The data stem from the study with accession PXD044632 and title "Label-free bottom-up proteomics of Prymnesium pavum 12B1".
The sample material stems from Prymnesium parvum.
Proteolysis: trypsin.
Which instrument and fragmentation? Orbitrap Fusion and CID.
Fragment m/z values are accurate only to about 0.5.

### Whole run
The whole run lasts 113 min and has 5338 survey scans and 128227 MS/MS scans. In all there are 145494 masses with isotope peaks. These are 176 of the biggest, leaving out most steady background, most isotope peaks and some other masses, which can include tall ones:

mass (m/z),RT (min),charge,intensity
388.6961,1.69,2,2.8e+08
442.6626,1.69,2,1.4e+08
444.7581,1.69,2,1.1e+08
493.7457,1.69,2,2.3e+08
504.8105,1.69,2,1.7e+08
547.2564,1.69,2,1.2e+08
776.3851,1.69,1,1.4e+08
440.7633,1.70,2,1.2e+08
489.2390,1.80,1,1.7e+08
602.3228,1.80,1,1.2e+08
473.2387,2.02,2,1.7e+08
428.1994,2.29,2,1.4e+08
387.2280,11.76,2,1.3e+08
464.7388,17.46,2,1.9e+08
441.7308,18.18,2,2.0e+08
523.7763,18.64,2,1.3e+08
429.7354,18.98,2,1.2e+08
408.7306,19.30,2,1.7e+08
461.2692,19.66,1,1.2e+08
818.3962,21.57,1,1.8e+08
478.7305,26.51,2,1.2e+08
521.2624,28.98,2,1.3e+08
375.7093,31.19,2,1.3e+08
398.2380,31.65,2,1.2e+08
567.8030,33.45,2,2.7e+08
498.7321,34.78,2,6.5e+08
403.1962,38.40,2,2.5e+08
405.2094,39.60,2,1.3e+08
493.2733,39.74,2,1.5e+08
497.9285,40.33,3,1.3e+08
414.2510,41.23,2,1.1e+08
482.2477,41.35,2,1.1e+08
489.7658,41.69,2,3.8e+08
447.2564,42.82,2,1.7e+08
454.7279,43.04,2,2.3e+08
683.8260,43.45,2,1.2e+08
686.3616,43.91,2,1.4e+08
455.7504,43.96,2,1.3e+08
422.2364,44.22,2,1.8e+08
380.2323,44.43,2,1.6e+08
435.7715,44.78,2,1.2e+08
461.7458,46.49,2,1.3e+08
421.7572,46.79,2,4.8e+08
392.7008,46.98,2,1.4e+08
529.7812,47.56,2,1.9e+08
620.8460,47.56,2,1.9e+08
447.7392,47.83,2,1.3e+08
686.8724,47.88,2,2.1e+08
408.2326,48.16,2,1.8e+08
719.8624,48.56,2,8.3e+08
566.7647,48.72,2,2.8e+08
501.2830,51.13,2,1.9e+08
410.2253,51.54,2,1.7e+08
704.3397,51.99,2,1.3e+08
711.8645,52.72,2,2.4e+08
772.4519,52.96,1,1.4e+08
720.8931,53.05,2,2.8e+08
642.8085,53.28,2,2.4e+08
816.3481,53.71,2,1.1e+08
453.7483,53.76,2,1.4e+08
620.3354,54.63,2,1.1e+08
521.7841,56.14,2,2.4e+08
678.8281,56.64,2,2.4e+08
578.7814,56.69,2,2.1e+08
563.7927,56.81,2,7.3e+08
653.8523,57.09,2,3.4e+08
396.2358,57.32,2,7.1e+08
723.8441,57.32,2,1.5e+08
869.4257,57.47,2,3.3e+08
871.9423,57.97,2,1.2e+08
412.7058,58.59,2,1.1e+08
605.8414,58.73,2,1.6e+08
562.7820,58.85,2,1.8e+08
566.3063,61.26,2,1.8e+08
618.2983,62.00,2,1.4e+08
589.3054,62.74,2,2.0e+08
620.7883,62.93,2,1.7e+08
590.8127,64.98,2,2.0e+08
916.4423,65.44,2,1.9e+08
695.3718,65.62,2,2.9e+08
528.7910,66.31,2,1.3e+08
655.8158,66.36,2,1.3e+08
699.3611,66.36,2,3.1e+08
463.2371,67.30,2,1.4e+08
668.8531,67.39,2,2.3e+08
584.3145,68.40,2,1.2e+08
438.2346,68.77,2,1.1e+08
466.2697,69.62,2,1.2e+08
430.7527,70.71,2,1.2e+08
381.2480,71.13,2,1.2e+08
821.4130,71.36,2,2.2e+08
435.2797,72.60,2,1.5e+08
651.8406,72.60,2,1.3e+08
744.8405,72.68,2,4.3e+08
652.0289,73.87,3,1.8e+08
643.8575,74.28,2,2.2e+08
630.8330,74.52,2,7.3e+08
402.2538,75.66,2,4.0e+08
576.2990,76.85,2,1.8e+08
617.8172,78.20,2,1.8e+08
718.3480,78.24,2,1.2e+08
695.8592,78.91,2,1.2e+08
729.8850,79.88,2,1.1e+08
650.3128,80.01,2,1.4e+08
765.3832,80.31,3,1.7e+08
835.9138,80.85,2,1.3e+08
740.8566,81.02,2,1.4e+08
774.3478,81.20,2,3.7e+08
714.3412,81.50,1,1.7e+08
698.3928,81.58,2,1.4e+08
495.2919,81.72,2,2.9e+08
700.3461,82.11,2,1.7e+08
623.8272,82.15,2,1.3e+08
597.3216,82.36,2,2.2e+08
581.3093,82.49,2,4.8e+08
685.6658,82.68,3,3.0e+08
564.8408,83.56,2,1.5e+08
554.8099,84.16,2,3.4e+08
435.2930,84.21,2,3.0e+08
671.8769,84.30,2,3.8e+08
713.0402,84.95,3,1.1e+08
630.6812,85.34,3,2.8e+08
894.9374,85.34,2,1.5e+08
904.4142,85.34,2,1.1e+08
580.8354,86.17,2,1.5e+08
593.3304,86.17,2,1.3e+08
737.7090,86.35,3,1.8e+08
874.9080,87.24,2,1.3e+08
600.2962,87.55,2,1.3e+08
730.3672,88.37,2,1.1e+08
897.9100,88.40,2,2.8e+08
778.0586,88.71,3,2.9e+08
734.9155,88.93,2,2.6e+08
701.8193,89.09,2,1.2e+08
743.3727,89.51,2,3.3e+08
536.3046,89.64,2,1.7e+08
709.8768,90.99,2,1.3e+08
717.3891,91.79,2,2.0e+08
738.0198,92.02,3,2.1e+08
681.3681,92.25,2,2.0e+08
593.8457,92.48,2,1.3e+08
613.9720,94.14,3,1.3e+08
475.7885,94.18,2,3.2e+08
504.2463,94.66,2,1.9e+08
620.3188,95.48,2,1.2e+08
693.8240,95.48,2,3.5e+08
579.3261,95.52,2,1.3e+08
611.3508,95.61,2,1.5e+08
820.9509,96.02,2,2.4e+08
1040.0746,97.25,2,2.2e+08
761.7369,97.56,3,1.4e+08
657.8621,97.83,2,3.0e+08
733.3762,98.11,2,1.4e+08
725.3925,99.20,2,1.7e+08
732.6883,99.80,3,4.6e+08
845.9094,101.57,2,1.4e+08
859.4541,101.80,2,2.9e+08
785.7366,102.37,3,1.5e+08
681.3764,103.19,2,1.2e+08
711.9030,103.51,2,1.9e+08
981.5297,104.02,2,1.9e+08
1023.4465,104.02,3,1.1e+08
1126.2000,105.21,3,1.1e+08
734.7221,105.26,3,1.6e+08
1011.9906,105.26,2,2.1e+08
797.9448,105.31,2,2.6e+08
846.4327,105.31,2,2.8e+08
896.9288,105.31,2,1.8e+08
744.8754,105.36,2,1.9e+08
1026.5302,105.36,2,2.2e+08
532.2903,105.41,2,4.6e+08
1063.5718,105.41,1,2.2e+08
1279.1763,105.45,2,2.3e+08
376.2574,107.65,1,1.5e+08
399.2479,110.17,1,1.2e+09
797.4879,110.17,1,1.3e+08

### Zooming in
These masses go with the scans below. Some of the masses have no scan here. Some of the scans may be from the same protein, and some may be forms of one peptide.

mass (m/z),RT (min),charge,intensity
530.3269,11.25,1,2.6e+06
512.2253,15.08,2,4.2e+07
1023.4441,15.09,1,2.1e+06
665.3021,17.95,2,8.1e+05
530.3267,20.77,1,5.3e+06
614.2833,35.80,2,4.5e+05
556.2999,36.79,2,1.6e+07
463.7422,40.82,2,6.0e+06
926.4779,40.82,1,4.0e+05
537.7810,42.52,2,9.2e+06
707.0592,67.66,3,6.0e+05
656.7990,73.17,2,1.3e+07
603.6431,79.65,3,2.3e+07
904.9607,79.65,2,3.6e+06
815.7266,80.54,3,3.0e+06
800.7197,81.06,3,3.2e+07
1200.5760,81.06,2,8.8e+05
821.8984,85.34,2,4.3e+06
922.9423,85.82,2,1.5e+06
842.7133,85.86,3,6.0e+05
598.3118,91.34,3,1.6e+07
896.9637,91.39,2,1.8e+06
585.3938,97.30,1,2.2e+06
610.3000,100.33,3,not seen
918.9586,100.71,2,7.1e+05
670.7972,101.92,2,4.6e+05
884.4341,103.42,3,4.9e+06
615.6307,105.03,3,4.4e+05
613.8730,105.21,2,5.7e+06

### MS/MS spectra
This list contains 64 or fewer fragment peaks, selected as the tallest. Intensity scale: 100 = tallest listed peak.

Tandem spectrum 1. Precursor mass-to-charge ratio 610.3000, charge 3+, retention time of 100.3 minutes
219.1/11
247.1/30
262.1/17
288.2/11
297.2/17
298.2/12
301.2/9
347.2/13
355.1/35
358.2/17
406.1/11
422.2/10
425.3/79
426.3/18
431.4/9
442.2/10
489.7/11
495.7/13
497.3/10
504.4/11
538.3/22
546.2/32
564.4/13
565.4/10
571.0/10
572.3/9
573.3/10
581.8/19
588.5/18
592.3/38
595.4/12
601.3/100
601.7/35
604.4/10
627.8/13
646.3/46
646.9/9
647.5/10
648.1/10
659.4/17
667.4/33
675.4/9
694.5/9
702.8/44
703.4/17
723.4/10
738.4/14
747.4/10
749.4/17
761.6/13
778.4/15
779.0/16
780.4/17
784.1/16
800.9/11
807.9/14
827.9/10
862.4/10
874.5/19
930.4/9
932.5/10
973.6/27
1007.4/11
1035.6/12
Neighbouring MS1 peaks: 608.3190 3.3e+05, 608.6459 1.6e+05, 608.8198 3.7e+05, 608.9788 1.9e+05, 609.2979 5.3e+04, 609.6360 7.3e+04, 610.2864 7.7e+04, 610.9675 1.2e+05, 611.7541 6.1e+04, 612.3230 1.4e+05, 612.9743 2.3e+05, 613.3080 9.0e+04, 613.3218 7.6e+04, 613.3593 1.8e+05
Peak identities:
  262.1 y2
  355.1 b4-H2O
  425.3 y3
  426.3 y3 isotope
  489.7 b10^2
  538.3 y4
  546.2 b11^2
  581.8 b12^2
  646.3 b13^2
  667.4 y5
  702.8 b14^2
  738.4 y6
  827.9 b16^2
Putative peptide: AVAMMSNTTAIAELYSR
Match probability: 0.90
Also possible: none close

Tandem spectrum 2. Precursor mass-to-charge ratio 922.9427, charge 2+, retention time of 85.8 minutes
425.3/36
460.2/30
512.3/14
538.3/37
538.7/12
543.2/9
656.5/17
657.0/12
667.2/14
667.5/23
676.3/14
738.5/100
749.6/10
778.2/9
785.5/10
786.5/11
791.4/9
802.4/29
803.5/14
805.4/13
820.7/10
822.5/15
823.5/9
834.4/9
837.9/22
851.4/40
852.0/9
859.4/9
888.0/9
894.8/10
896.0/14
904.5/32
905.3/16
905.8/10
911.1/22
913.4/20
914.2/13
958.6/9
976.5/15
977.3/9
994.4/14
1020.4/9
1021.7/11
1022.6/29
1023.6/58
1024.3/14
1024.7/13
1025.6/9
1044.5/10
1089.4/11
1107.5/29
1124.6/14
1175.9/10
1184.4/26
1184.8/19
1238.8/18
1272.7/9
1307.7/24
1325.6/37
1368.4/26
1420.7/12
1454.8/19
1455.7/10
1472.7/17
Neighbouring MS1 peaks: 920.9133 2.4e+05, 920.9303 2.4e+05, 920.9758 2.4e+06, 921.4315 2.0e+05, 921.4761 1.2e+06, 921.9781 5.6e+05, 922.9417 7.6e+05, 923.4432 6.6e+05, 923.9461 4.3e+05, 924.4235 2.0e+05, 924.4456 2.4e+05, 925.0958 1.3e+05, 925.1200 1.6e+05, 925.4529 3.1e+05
Against scan 1, this peptide measures about 15.99 Da heavier. Recurring here: that scan's y3, y4, y5 and y6.
Peak identities:
  425.3 y3
  512.3 y9^2
  538.3 y4
  667.5 y5
  738.5 y6
  802.4 y14^2
  805.4 b8-NH3
  822.5 b8
  823.5 b8 isotope
  834.4 y7-NH3
  851.4 y7
  914.2 precursor-H2O^2
  976.5 b10-H2O
  977.3 b10-H2O isotope
  994.4 b10
  1023.6 y9
  1107.5 b11
  1124.6 y10
  1238.8 y11
  1307.7 b13
  1325.6 y12
  1420.7 b14
  1472.7 y13
Putative peptide: AVAMM(+15.99)SNTTAIAELYSR
Match probability: 0.90
Also possible: AVAM(+15.99)MSNTTAIAELYSR, probability 0.10

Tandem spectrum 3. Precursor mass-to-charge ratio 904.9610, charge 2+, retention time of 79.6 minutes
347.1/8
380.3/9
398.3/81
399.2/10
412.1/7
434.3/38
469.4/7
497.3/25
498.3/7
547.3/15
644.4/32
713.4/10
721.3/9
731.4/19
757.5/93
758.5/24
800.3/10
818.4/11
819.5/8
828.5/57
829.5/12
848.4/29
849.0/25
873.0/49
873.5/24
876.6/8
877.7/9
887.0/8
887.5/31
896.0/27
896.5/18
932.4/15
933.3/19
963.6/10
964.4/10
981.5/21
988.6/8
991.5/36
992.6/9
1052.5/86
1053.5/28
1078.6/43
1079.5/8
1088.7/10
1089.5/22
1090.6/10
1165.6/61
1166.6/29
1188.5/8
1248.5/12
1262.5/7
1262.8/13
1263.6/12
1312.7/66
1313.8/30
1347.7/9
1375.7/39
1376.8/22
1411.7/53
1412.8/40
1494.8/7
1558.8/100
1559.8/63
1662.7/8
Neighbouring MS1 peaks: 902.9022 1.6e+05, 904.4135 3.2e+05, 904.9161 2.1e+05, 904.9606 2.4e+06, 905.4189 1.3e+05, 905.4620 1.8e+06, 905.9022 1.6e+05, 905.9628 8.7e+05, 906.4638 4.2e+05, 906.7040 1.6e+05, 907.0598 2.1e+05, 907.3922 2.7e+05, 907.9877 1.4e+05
Peak identities:
  347.1 y3
  380.3 b3-H2O
  398.3 b3
  399.2 b3 isotope
  434.3 y4
  469.4 a4
  497.3 b4
  498.3 b4 isotope
  547.3 y5
  644.4 b5
  713.4 b6-H2O
  731.4 b6
  757.5 y7
  758.5 y7 isotope
  800.3 b7-H2O
  818.4 b7
  828.5 y8
  829.5 y8 isotope
  848.4 y15^2
  896.0 precursor-H2O^2
  981.5 b8
  991.5 y9
  992.6 y9 isotope
  1052.5 b9
  1053.5 b9 isotope
  1078.6 y10
  1079.5 y10 isotope
  1165.6 y11
  1166.6 y11 isotope
  1262.5 b11
  1312.7 y12
  1313.8 y12 isotope
  1375.7 b12
  1376.8 b12 isotope
  1411.7 y13
  1412.8 y13 isotope
  1558.8 y14
  1559.8 y14 isotope
  1662.7 b15
Putative peptide: IHFVM(+15.99)SSYAPIISAEK
Match probability: 0.99
Also possible: none close

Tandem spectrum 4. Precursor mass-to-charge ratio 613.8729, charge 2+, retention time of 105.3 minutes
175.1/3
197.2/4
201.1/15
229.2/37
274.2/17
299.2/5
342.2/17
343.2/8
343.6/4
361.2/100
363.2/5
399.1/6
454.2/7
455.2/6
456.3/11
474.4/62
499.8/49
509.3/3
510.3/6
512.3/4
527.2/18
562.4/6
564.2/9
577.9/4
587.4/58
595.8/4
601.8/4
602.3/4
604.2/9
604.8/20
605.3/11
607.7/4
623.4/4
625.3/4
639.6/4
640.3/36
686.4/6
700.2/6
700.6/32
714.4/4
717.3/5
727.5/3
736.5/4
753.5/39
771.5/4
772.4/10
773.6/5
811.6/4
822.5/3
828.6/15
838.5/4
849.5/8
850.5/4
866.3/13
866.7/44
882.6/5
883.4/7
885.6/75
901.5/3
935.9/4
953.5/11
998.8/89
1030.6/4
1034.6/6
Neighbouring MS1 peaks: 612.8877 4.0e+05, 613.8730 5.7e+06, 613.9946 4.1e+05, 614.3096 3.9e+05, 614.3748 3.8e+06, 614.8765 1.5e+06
Peak identities:
  175.1 y1
  201.1 a2
  229.2 b2
  274.2 y2
  342.2 b3
  361.2 y3
  399.1 b4
  456.3 y4-H2O
  474.4 y4
  499.8 y9^2
  509.3 b5-H2O
  510.3 b5-NH3
  527.2 b5
  587.4 y5
  604.8 precursor-H2O^2
  623.4 b6-NH3
  640.3 b6
  700.6 y6
  736.5 b7-NH3
  753.5 b7
  811.6 y7-NH3
  828.6 y7
  849.5 b8-NH3
  850.5 b8-NH3 isotope
  866.7 b8
  885.6 y8
  953.5 b9
  998.8 y9
  1034.6 b10-H2O
Putative peptide: VEIGQILLSVR
Match probability: 0.99
Also possible: none close

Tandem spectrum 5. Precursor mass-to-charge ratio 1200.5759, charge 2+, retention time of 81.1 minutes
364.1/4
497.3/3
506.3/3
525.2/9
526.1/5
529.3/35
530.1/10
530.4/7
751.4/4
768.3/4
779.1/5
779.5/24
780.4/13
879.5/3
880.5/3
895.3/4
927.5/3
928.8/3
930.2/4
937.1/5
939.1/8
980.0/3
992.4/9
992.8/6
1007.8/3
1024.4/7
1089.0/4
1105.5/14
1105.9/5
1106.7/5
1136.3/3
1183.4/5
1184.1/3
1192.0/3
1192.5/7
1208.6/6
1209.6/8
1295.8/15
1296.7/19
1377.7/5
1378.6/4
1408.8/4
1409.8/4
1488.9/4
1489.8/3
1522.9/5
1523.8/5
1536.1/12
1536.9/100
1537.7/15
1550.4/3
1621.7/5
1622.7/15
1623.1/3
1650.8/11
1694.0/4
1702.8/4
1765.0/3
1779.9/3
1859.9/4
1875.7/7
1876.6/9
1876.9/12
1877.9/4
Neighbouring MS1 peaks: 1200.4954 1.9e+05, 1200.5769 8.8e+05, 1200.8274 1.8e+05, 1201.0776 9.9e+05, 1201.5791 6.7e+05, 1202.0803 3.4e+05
Peak identities:
  497.3 a4
  506.3 y4-NH3
  525.2 b4
  751.4 b6
  779.5 y7
  780.4 y7 isotope
  879.5 b7
  992.4 b8
  1105.5 b9
  1192.5 b10
  1208.6 y11
  1295.8 y12
  1377.7 b12
  1378.6 b12 isotope
  1408.8 y13
  1409.8 y13 isotope
  1621.7 b14
  1859.9 b17-H2O
Putative peptide: (-17.03)-QLYHPEQLISGKEDAANNYAR
Match probability: 0.99
Also possible: none close

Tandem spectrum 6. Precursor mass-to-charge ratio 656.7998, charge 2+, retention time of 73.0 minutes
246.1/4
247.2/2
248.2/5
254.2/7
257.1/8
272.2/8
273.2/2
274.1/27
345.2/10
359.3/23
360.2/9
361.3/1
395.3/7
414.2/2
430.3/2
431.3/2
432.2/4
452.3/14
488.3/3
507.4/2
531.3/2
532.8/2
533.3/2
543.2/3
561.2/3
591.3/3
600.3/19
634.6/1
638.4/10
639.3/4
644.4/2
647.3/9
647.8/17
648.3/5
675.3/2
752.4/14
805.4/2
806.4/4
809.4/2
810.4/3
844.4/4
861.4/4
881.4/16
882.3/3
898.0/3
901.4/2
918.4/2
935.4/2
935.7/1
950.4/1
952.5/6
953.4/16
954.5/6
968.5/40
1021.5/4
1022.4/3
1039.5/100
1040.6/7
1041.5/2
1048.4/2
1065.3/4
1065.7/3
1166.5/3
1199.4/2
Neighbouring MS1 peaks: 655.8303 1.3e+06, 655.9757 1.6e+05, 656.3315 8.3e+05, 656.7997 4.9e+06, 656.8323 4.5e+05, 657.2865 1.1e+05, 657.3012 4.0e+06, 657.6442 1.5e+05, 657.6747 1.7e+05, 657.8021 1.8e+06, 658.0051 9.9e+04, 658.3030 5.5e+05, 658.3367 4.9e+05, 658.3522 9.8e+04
Peak identities:
  246.1 a2
  248.2 y2
  257.1 b2-NH3
  274.1 b2
  345.2 b3
  395.3 y3
  414.2 b4-H2O
  432.2 b4
  452.3 y4
  533.3 a5
  543.2 b5-H2O
  561.2 b5
  600.3 y10^2
  638.4 y5
  639.3 y5 isotope
  647.3 a6
  647.8 precursor-H2O^2
  675.3 b6
  752.4 y6
  844.4 b7-NH3
  861.4 b7
  881.4 y7
  882.3 y7 isotope
  901.4 b8-NH3
  918.4 b8
  968.5 y8
  1021.5 y9-H2O
  1039.5 y9
  1040.6 y9 isotope
  1048.4 b9-NH3
  1065.3 b9
  1166.5 b10
Putative peptide: LC(+57.02)ASENWGFTK
Match probability: 0.99
Also possible: none close

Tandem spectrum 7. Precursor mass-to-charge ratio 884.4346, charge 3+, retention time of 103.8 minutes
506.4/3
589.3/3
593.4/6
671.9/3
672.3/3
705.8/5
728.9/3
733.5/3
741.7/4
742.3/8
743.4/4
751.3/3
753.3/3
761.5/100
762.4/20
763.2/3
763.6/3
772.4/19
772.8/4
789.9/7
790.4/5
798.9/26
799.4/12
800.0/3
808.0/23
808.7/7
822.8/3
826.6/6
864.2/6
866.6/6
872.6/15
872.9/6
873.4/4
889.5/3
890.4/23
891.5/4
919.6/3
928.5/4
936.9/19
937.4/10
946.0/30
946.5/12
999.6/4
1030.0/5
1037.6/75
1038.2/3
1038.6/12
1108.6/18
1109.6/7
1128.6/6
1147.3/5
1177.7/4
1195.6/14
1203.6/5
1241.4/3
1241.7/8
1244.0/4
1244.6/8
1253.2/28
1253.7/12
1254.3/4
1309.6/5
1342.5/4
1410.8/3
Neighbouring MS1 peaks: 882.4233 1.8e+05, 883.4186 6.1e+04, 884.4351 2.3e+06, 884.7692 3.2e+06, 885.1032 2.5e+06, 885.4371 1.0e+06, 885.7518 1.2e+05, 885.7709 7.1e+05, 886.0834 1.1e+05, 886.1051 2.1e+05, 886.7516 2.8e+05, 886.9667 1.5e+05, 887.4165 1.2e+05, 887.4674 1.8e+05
Peak identities:
  506.4 y4
  593.4 y5
  671.9 b12^2
  705.8 y13^2
  728.9 b13^2
  742.3 b6
  761.5 y7
  772.4 b14^2
  798.9 b15-H2O^2
  808.0 b15^2
  872.6 b16-H2O^2 or y8-H2O
  890.4 y8
  891.5 y8 isotope
  928.5 b8
  936.9 b17-H2O^2
  946.0 b17^2
  999.6 b9
  1030.0 b19^2
  1037.6 y9
  1108.6 y10
  1109.6 y10 isotope
  1128.6 b10
  1177.7 y11-H2O
  1195.6 y11
  1203.6 b22^2
  1241.7 b11
  1253.2 b23^2
  1410.8 y13
Putative peptide: AYHEQLSVAEITNSAFEPASM(+15.99)LVK
Match probability: 0.99
Also possible: none close

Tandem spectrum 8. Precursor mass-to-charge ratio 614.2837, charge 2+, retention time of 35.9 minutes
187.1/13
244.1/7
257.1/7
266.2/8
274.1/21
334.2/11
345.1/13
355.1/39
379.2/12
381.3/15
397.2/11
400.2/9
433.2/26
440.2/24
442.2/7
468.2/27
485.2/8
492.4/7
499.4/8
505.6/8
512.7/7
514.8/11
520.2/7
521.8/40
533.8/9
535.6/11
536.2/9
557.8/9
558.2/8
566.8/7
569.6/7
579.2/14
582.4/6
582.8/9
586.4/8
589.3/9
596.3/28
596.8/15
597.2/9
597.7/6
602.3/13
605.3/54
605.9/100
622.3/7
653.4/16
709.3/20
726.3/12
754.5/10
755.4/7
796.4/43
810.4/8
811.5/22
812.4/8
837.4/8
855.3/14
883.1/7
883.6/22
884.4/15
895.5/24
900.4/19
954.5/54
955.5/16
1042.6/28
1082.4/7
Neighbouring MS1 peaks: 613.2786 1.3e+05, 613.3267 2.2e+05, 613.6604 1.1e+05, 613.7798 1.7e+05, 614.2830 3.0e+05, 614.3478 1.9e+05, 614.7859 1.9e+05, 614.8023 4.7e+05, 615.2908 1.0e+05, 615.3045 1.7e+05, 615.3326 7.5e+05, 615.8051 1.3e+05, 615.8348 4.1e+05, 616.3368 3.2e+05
Peak identities:
  257.1 b2-NH3
  274.1 b2
  345.1 b3
  381.3 y3
  442.2 y8^2
  468.2 y4
  557.8 y10^2
  579.2 y5-NH3
  596.3 y5
  605.3 precursor-H2O^2
  653.4 y6
  754.5 y7
  883.6 y8
  884.4 y8 isotope
  954.5 y9
  955.5 y9 isotope
Putative peptide: LC(+57.02)AETGQSSFK
Match probability: 0.99
Also possible: none close

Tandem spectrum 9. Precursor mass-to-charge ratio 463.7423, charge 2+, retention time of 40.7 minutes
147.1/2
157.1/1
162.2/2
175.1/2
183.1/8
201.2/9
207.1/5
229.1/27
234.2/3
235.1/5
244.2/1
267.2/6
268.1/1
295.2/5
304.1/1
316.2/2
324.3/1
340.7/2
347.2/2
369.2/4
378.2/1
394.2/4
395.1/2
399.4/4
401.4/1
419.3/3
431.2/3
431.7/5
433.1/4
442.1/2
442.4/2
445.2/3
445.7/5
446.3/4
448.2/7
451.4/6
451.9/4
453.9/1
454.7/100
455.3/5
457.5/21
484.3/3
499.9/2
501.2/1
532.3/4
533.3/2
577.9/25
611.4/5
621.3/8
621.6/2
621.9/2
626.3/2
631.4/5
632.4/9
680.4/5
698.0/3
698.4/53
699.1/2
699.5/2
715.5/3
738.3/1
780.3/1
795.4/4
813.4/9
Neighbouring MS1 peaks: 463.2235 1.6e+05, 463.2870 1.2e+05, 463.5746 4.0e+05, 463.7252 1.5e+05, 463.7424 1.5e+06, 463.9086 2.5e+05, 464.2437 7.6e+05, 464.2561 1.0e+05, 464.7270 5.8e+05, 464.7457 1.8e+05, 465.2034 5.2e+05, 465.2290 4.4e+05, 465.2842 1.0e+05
Peak identities:
  201.2 a2
  229.1 b2
  234.2 y2
  316.2 b3
  448.2 y4
  454.7 precursor-H2O^2
  611.4 y5
  680.4 y6-H2O
  698.4 y6
  795.4 y7-H2O
  813.4 y7
Putative peptide: LDSYTLSK
Match probability: 0.99
Also possible: none close

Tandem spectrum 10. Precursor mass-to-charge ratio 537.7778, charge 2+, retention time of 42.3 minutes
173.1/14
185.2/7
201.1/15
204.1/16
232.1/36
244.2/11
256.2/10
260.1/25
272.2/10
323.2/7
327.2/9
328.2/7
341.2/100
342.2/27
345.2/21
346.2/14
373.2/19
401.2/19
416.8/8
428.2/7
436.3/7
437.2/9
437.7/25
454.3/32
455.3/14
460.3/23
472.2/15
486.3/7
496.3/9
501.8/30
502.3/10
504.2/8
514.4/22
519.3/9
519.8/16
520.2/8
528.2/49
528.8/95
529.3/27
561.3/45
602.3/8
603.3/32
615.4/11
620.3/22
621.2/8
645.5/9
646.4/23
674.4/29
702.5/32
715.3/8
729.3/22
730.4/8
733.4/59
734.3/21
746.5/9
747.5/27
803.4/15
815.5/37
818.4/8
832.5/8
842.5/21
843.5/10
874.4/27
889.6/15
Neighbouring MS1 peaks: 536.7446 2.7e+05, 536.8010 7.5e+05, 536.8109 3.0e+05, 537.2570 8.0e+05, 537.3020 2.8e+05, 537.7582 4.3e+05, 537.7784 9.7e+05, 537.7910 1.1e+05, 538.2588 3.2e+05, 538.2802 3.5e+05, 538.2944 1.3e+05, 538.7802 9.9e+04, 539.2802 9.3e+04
Peak identities:
  173.1 a2
  201.1 b2
  232.1 y2
  244.2 a3
  272.2 b3
  346.2 y3
  373.2 a4
  401.2 b4
  437.7 y8^2
  460.3 y4
  486.3 a5
  496.3 b5-H2O
  514.4 b5
  528.8 precursor-H2O^2
  561.3 y5
  615.4 b6
  674.4 y6
  729.3 b7
  730.4 b7 isotope
  803.4 y7
  874.4 y8
Putative peptide: SLAELTNNGR
Match probability: 0.99
Also possible: none close

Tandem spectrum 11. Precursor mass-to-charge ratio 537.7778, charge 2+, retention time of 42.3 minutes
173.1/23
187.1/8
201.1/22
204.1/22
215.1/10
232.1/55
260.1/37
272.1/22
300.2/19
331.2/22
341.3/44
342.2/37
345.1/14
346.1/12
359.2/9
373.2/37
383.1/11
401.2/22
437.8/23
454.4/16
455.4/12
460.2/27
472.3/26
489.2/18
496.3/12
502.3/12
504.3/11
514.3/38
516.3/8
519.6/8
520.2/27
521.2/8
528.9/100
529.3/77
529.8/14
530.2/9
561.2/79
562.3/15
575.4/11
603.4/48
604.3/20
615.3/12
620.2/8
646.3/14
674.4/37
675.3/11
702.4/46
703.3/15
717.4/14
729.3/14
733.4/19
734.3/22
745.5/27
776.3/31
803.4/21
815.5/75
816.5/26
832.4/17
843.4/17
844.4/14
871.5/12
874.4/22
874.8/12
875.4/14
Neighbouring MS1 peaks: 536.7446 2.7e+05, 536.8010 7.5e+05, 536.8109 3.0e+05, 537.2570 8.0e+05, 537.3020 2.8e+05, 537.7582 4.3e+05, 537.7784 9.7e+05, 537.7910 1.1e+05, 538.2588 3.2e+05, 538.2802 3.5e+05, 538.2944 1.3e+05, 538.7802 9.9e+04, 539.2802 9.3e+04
The same precursor as scan 10 and at about the same time. Recurring here: scan 10's y2, y3, y4, y5, y6, y7, y8 and y8^2.
Peak identities:
  173.1 a2
  201.1 b2
  215.1 y2-NH3
  232.1 y2
  272.1 b3
  346.1 y3
  373.2 a4
  383.1 b4-H2O
  401.2 b4
  437.8 y8^2
  460.2 y4
  496.3 b5-H2O
  514.3 b5
  528.9 precursor-H2O^2
  561.2 y5
  562.3 y5 isotope
  615.3 b6
  674.4 y6
  675.3 y6 isotope
  729.3 b7
  803.4 y7
  843.4 b8
  874.4 y8
Putative peptide: SLAELTNNGR
Match probability: 0.99
Also possible: none close

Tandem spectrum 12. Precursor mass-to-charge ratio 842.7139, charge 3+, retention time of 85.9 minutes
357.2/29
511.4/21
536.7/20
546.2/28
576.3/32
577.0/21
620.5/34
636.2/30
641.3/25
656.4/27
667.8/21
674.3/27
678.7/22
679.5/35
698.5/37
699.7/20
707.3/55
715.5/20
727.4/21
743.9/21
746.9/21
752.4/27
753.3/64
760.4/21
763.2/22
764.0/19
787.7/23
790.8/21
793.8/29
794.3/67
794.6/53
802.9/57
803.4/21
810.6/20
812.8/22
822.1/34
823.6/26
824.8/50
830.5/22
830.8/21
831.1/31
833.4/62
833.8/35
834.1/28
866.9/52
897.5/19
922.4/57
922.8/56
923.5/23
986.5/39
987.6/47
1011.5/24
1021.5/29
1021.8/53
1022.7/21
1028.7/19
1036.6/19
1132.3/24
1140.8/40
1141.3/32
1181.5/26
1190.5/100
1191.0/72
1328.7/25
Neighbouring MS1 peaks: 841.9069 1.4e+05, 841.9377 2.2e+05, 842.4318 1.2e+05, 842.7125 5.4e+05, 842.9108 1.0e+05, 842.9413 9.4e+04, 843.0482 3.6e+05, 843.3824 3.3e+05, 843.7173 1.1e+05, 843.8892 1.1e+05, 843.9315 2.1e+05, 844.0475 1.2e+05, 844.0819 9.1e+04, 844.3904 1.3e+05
Peak identities:
  511.4 y9^2
  620.5 y5
  656.4 b6
  707.3 y6
  753.3 b15^2
  794.6 y7
  802.9 b16^2
  866.9 b17^2
  922.4 y8
  1021.8 y9
  1022.7 y9 isotope
  1132.3 b22-H2O^2
  1141.3 b22^2
  1190.5 b23^2
Putative peptide: SERPDADGDESGASMVQSSFNLVK
Match probability: 0.90
Also possible: none close

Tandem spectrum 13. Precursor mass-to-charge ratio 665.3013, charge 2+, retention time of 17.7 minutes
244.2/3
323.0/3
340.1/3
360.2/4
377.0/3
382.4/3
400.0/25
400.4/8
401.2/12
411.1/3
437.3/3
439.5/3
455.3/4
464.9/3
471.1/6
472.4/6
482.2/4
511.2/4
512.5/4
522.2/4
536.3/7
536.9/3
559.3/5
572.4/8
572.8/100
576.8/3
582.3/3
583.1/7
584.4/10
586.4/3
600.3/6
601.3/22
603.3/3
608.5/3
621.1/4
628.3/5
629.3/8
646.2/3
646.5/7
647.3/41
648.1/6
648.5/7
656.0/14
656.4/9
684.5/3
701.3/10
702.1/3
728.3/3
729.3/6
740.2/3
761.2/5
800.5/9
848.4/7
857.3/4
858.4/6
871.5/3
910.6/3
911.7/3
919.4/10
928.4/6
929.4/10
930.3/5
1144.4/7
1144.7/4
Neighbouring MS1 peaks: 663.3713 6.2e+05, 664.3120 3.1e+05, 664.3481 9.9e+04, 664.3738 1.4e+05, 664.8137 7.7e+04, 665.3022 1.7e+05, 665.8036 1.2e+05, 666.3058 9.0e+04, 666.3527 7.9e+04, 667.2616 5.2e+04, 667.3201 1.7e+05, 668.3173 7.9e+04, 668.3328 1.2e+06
Peak identities:
  323.0 b4-NH3
  340.1 b4
  411.1 b5
  482.2 b6
  559.3 y5
  572.8 y12^2
  628.3 y6-H2O
  629.3 y6-NH3
  646.2 y6
  656.0 precursor-H2O^2
  761.2 y7
  848.4 y8
  919.4 y9
  1144.4 y12
Putative peptide: NAPGAASDSPDTAR
Match probability: 0.99
Also possible: none close

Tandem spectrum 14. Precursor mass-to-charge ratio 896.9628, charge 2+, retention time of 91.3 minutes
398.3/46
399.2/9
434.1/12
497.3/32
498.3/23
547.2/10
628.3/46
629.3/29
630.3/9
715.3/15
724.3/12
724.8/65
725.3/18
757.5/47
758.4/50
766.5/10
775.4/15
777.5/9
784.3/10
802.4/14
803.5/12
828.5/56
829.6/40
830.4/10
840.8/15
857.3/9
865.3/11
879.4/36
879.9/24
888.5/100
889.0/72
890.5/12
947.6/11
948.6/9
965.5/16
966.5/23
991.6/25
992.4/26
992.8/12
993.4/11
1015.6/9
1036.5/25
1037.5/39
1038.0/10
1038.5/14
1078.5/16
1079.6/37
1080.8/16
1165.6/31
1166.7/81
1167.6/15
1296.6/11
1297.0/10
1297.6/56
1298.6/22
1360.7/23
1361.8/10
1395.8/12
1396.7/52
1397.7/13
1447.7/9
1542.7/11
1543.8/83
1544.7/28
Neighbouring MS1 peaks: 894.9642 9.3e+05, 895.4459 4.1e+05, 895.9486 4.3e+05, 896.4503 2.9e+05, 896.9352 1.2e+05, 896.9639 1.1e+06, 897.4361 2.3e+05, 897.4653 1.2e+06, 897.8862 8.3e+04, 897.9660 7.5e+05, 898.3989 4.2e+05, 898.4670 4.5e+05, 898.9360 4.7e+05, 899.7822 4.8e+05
Relative to scan 3, this peptide measures about 16.00 Da lighter. Recurring here: scan 3's b4, y4, y5, y7, y8, y9, y10 and y11. Shifted by that mass: that scan's b5 to 628.3, b6 to 715.3, b7 to 802.4, b8 to 965.5, b9 to 1036.5.
Peak identities:
  398.3 b3
  399.2 b3 isotope
  434.1 y4
  497.3 b4
  547.2 y5
  628.3 b5
  715.3 b6
  757.5 y7
  784.3 b7-H2O
  802.4 b7
  828.5 y8
  965.5 b8
  991.6 y9
  1036.5 b9
  1078.5 y10
  1165.6 y11
  1296.6 y12
  1395.8 y13
  1542.7 y14
Putative peptide: IHFVMSSYAPIISAEK
Match probability: 0.99
Also possible: none close

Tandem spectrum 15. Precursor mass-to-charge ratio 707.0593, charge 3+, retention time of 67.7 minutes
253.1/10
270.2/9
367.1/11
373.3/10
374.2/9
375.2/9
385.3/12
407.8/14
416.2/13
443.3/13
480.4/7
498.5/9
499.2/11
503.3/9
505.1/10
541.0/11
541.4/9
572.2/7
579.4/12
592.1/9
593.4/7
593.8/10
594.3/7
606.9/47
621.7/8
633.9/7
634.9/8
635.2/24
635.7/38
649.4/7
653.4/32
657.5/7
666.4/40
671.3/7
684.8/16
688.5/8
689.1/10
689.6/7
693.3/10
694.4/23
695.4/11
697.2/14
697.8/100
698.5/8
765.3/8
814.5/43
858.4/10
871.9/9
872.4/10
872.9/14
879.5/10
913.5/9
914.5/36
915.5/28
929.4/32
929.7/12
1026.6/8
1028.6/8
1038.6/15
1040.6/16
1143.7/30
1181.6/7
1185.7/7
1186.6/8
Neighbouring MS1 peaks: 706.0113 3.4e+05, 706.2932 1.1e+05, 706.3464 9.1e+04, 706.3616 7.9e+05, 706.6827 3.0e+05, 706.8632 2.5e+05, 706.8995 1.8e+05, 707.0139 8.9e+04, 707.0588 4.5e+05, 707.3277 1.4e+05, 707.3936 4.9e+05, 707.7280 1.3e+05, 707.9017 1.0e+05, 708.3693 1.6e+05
Peak identities:
  407.8 y8^2
  443.3 y9^2
  541.4 y11^2
  592.1 y12^2
  653.4 b13^2
  684.8 y14^2
  814.5 y8
  1038.6 b10
Putative peptide: KIPTITPEGTPVAPTANNGIK
Match probability: 0.90
Also possible: none close

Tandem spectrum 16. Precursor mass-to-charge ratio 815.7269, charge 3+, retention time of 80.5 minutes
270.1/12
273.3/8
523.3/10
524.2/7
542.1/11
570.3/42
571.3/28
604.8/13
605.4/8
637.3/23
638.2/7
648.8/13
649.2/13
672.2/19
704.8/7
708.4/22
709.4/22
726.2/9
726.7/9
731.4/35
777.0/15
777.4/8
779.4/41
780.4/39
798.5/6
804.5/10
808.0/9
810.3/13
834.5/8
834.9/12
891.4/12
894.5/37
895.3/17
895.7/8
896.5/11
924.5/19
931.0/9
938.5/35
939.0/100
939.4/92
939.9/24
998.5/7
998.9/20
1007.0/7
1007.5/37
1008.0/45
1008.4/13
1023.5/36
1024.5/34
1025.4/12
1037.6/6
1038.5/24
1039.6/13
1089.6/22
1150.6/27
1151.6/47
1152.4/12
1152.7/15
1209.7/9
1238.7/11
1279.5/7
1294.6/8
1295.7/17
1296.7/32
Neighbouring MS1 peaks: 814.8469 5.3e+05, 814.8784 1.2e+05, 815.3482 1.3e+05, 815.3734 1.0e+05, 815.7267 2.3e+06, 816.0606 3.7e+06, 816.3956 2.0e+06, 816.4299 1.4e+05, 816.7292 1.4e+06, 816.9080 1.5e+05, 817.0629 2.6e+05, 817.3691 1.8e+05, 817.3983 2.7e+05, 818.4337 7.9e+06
Compared with scan 5, the neutral mass is about 45.02 Da heavier. Shared peaks include scan 5's y7 and y12. Shifted by that mass: scan 5's b4 to 570.3, b7 to 924.5, b8 to 1037.6, b9 to 1150.6.
Peak identities:
  270.1 b2
  523.3 y4
  570.3 b4
  604.8 y11^2
  637.3 y5
  638.2 y5 isotope
  704.8 y13^2
  708.4 y6
  726.2 y19^3
  779.4 y7
  894.5 y8
  895.3 y8 isotope
  924.5 b7
  938.5 y17^2
  1007.5 y18^2
  1023.5 y9
  1037.6 b8
  1150.6 b9
  1151.6 y10
  1294.6 b11
  1295.7 y12
Putative peptide: (+27.99)-QLYHPEQLISGKEDAANNYAR
Match probability: 0.90
Also possible: none close

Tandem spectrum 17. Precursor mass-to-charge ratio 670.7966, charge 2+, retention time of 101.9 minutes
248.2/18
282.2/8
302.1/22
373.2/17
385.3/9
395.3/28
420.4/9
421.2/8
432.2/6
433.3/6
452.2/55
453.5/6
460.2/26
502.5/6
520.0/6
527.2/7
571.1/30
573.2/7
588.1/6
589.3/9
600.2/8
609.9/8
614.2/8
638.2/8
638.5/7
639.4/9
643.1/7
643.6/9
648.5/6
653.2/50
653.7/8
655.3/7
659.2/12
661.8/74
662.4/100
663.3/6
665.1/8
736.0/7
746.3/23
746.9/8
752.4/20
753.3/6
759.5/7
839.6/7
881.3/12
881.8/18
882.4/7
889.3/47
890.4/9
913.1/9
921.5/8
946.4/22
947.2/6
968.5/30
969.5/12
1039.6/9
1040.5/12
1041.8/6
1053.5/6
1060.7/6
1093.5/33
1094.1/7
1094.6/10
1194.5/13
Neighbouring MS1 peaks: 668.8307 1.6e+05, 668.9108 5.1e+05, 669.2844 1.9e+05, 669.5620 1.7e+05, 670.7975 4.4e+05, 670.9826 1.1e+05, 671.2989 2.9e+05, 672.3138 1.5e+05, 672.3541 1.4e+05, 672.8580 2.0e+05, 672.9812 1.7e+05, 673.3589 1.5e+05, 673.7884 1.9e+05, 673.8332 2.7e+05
Compared with scan 6, this peptide measures about 27.99 Da heavier. Shared peaks include that scan's y3, y4, y5, y6, y7, y8, y9 and y10^2. Shifted by that mass: scan 6's b2 to 302.1, b3 to 373.2, b4 to 460.2, b5 to 589.3, b7 to 889.3.
Peak identities:
  248.2 y2
  302.1 b2
  373.2 b3
  395.3 y3
  432.2 a4
  452.2 y4
  460.2 b4
  571.1 b5-H2O
  589.3 b5
  600.2 y10^2
  638.2 y5
  661.8 precursor-H2O^2
  752.4 y6
  753.3 y6 isotope
  881.3 y7
  889.3 b7
  890.4 b7 isotope
  946.4 b8
  947.2 b8 isotope
  968.5 y8
  969.5 y8 isotope
  1039.6 y9
  1093.5 b9
  1194.5 b10
Putative peptide: (+27.99)-LC(+57.02)ASENWGFTK
Match probability: 0.90
Also possible: none close

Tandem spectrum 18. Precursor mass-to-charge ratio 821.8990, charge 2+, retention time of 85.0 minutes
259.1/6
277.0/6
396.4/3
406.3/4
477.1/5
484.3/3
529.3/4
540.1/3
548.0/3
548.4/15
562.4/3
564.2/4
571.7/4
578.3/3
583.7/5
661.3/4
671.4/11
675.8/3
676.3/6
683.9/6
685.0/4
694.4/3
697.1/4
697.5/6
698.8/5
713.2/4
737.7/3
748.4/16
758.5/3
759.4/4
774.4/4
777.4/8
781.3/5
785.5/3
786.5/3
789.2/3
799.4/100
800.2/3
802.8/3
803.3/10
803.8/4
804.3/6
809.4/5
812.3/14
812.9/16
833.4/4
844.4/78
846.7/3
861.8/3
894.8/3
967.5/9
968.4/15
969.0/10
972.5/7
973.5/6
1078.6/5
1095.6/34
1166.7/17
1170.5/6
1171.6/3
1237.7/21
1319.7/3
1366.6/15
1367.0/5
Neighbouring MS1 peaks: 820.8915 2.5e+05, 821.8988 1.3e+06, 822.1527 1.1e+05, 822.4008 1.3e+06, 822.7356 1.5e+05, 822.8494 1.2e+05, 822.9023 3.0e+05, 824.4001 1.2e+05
Peak identities:
  259.1 y2-H2O
  277.0 y2
  477.1 y4
  548.4 y5
  671.4 b6
  676.3 y6
  799.4 b7
  812.9 precursor-H2O^2
  844.4 y8
  967.5 b9
  972.5 y9
  973.5 y9 isotope
  1078.6 b10-NH3
  1095.6 b10
  1166.7 b11
  1237.7 b12
  1319.7 y12
  1366.6 b13
Putative peptide: LPLSM(+15.99)LQPAQAAEEE
Match probability: 0.99
Also possible: none close

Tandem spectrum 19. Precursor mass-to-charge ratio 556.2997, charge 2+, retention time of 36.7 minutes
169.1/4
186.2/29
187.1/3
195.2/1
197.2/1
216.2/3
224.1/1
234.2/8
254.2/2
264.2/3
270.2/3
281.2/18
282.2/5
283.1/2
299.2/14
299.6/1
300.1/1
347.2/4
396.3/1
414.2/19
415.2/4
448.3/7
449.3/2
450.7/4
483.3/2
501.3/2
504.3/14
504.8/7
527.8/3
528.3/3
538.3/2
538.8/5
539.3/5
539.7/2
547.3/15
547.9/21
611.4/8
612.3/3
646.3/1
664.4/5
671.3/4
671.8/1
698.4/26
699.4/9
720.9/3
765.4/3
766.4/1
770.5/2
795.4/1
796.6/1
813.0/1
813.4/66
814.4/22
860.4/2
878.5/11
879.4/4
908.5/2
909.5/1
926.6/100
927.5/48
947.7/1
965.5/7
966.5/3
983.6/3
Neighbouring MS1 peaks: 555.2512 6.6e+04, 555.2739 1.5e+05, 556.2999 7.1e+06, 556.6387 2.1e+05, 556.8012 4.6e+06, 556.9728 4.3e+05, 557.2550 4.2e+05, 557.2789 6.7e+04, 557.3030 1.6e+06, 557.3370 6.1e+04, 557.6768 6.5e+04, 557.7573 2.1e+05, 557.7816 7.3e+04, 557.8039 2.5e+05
Against scan 9, the neutral mass is about 185.11 Da heavier. Shared peaks include scan 9's y2, y4, y5, y6 and y7. Moved by the same mass: scan 9's b2 to 414.2 (b4 here), b3 to 501.3 (b5 here).
Peak identities:
  169.1 b2-NH3
  186.2 b2
  216.2 y2-H2O
  234.2 y2
  281.2 b3-H2O
  299.2 b3
  347.2 y3
  396.3 b4-H2O
  414.2 b4
  415.2 b4 isotope
  448.3 y4
  449.3 y4 isotope
  501.3 b5
  527.8 y9^2
  547.3 precursor-H2O^2
  611.4 y5
  612.3 y5 isotope
  664.4 b6
  698.4 y6
  699.4 y6 isotope
  765.4 b7
  766.4 b7 isotope
  813.4 y7
  814.4 y7 isotope
  860.4 b8-H2O
  878.5 b8
  879.4 b8 isotope
  908.5 y8-H2O
  926.6 y8
  927.5 y8 isotope
  965.5 b9
  966.5 b9 isotope
Putative peptide: GKLDSYTLSK
Match probability: 0.99
Also possible: none close

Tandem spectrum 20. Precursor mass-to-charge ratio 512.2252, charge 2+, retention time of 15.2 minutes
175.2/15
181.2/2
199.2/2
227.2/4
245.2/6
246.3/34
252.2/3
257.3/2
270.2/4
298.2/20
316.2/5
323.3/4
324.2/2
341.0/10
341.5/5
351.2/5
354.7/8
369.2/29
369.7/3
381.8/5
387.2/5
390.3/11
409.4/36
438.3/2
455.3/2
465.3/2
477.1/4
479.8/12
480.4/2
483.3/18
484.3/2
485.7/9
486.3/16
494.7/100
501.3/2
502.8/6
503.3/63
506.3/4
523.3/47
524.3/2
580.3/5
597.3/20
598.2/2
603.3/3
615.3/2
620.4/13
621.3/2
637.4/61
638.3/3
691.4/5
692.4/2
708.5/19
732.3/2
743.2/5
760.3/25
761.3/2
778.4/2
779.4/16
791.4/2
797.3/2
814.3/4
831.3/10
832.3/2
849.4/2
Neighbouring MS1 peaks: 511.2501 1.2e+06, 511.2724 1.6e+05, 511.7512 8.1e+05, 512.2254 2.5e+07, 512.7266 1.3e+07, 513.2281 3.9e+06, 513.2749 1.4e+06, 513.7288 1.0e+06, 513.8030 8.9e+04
Relative to scan 16, the neutral mass is about 1421.72 Da lighter. Recurring here: scan 16's y4, y5, y6 and y7.
Peak identities:
  175.2 y1
  227.2 b2-H2O
  245.2 b2
  246.3 y2
  298.2 b3-H2O
  316.2 b3
  354.7 y6^2
  369.2 b4-H2O
  387.2 b4
  390.3 y7^2
  409.4 y3
  483.3 b5-H2O
  501.3 b5
  503.3 precursor-H2O^2
  506.3 y4-NH3
  523.3 y4
  524.3 y4 isotope
  597.3 b6-H2O
  615.3 b6
  620.4 y5-NH3
  621.3 y5-NH3 isotope
  637.4 y5
  638.3 y5 isotope
  691.4 y6-NH3
  692.4 y6-NH3 isotope
  708.5 y6
  760.3 b7-H2O
  778.4 b7
  779.4 y7
  831.3 b8-H2O
  832.3 b8-H2O isotope
Putative peptide: EDAANNYAR
Match probability: 0.99
Also possible: none close

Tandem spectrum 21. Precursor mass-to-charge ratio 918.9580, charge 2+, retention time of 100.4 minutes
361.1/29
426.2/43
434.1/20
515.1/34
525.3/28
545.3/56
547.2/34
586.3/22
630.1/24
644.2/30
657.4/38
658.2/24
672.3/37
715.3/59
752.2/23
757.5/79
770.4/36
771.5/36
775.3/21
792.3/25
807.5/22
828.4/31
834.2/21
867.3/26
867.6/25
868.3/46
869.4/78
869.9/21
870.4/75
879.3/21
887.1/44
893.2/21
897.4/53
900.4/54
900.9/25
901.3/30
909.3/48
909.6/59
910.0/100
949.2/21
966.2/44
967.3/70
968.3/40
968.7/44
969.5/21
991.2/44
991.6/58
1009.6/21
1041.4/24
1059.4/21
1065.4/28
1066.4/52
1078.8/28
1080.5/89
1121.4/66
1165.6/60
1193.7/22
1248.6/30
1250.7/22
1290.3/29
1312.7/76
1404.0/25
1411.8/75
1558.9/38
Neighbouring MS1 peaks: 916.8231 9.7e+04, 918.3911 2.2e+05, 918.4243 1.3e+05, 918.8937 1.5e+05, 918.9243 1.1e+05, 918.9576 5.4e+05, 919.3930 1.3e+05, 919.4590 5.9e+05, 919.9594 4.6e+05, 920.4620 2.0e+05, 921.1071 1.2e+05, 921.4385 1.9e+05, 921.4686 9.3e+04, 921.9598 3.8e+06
Compared with scan 3, this peptide measures about 27.99 Da heavier. Shared peaks include that scan's y7, y8, y9, y10, y11, y12, y13 and y14. Shifted by that mass: that scan's b3 to 426.2, b4 to 525.3, b5 to 672.3, b8 to 1009.6, b9 to 1080.5.
Peak identities:
  426.2 b3
  525.3 b4
  672.3 b5
  757.5 y7
  828.4 y8
  910.0 precursor-H2O^2
  991.6 y9
  1009.6 b8
  1078.8 y10
  1080.5 b9
  1165.6 y11
  1312.7 y12
  1411.8 y13
  1558.9 y14
Putative peptide: (+27.99)-IHFVM(+15.99)SSYAPIISAEK
Match probability: 0.90
Also possible: none close

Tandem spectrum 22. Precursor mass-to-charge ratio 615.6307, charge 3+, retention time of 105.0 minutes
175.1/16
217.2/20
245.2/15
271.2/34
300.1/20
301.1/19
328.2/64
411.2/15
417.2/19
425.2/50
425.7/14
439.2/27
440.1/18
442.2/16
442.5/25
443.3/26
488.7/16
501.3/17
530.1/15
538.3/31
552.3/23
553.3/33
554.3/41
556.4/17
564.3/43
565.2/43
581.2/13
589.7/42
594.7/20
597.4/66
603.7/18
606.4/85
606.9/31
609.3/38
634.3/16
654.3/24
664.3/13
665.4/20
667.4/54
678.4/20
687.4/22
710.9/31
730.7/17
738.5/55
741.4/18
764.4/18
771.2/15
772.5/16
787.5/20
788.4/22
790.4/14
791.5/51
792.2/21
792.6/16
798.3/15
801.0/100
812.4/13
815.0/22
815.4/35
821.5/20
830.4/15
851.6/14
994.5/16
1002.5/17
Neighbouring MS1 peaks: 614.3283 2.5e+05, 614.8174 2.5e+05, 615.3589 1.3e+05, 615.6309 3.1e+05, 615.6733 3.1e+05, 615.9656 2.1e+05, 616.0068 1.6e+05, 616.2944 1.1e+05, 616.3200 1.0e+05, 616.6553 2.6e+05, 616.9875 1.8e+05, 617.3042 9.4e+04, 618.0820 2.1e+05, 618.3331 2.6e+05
Peak identities:
  175.1 y1
  245.2 y2-NH3
  425.2 y3
  488.7 b10-H2O^2
  538.3 y4
  554.3 b11^2
  589.7 b12^2
  654.3 b13^2
  667.4 y5
  710.9 b14^2
  738.5 y6
  851.6 y7
  994.5 b10
Putative peptide: AVAMM(+15.99)SNTTAIAELYSR
Match probability: 0.50
Also possible: AVAM(+15.99)MSNTTAIAELYSR, probability 0.40

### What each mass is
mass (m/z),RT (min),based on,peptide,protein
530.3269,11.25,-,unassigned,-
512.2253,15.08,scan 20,EDAANNYAR,Tubulin alpha chain (A0AB34K1P5)
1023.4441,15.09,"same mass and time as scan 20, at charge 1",EDAANNYAR,Tubulin alpha chain (A0AB34K1P5)
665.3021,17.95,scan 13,NAPGAASDSPDTAR,UDP-N-acetylglucosamine diphosphorylase (A0AB34K872)
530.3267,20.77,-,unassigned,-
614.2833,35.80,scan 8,LC(+57.02)AETGQSSFK,Amino acid transporter transmembrane domain-containing protein (A0AB34JAI7)
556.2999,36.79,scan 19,GKLDSYTLSK,Ribosomal protein L10e/L16 domain-containing protein (A0AB34J8C3)
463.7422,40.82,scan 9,LDSYTLSK,Ribosomal protein L10e/L16 domain-containing protein (A0AB34J8C3)
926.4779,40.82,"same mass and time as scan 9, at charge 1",LDSYTLSK,Ribosomal protein L10e/L16 domain-containing protein (A0AB34J8C3)
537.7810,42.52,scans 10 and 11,SLAELTNNGR,UDP-N-acetylglucosamine diphosphorylase (A0AB34K872)
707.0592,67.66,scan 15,KIPTITPEGTPVAPTANNGIK,UDP-N-acetylglucosamine diphosphorylase (A0AB34K872)
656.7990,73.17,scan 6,LC(+57.02)ASENWGFTK,Ribosomal protein L10e/L16 domain-containing protein (A0AB34J8C3)
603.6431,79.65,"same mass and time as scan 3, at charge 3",IHFVM(+15.99)SSYAPIISAEK,Tubulin alpha chain (A0AB34K1P5)
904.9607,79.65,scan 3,IHFVM(+15.99)SSYAPIISAEK,Tubulin alpha chain (A0AB34K1P5)
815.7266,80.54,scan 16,(+27.99)-QLYHPEQLISGKEDAANNYAR,Tubulin alpha chain (A0AB34K1P5)
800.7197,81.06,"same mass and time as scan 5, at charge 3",(-17.03)-QLYHPEQLISGKEDAANNYAR,Tubulin alpha chain (A0AB34K1P5)
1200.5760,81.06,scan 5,(-17.03)-QLYHPEQLISGKEDAANNYAR,Tubulin alpha chain (A0AB34K1P5)
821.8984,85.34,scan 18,LPLSM(+15.99)LQPAQAAEEE,Ribosomal protein L10e/L16 domain-containing protein (A0AB34J8C3)
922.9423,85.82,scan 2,AVAMM(+15.99)SNTTAIAELYSR (site uncertain),Tubulin alpha chain (A0AB34K1P5)
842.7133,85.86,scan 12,SERPDADGDESGASMVQSSFNLVK,Amino acid transporter transmembrane domain-containing protein (A0AB34JAI7)
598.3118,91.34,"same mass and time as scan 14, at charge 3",IHFVMSSYAPIISAEK,Tubulin alpha chain (A0AB34K1P5)
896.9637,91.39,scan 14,IHFVMSSYAPIISAEK,Tubulin alpha chain (A0AB34K1P5)
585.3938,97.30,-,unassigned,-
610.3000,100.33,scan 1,AVAMMSNTTAIAELYSR,Tubulin alpha chain (A0AB34K1P5)
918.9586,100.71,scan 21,(+27.99)-IHFVM(+15.99)SSYAPIISAEK,Tubulin alpha chain (A0AB34K1P5)
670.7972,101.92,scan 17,(+27.99)-LC(+57.02)ASENWGFTK,Ribosomal protein L10e/L16 domain-containing protein (A0AB34J8C3)
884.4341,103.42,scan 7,AYHEQLSVAEITNSAFEPASM(+15.99)LVK,Tubulin alpha chain (A0AB34K1P5)
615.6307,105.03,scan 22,AVAMM(+15.99)SNTTAIAELYSR (site uncertain),Tubulin alpha chain (A0AB34K1P5)
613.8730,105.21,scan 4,VEIGQILLSVR,Ribosomal protein L10e/L16 domain-containing protein (A0AB34J8C3)

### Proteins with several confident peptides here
- Scans 1, 2, 3, 5, 7, 14, 16, 20, 21 and 22: 5 peptides of Tubulin alpha chain (AB1Y20_015867, A0AB34K1P5). These scans cover residues 140-160, 320-359 and 429-445 of its 506 residues.
- Scans 4, 6, 9, 17, 18 and 19: 5 peptides of Ribosomal protein L10e/L16 domain-containing protein (AB1Y20_003909, A0AB34J8C3). These scans cover residues 129-139, 165-175 and 204-228 of its 228 residues.
- Scans 8 and 12: 2 peptides of Amino acid transporter transmembrane domain-containing protein (AB1Y20_002948, A0AB34JAI7). These scans cover residues 77-100 and 144-154 of its 493 residues.
- Scans 10, 11, 13 and 15: 3 peptides of UDP-N-acetylglucosamine diphosphorylase (AB1Y20_001268, A0AB34K872). These scans cover residues 23-32, 388-408 and 439-452 of its 513 residues.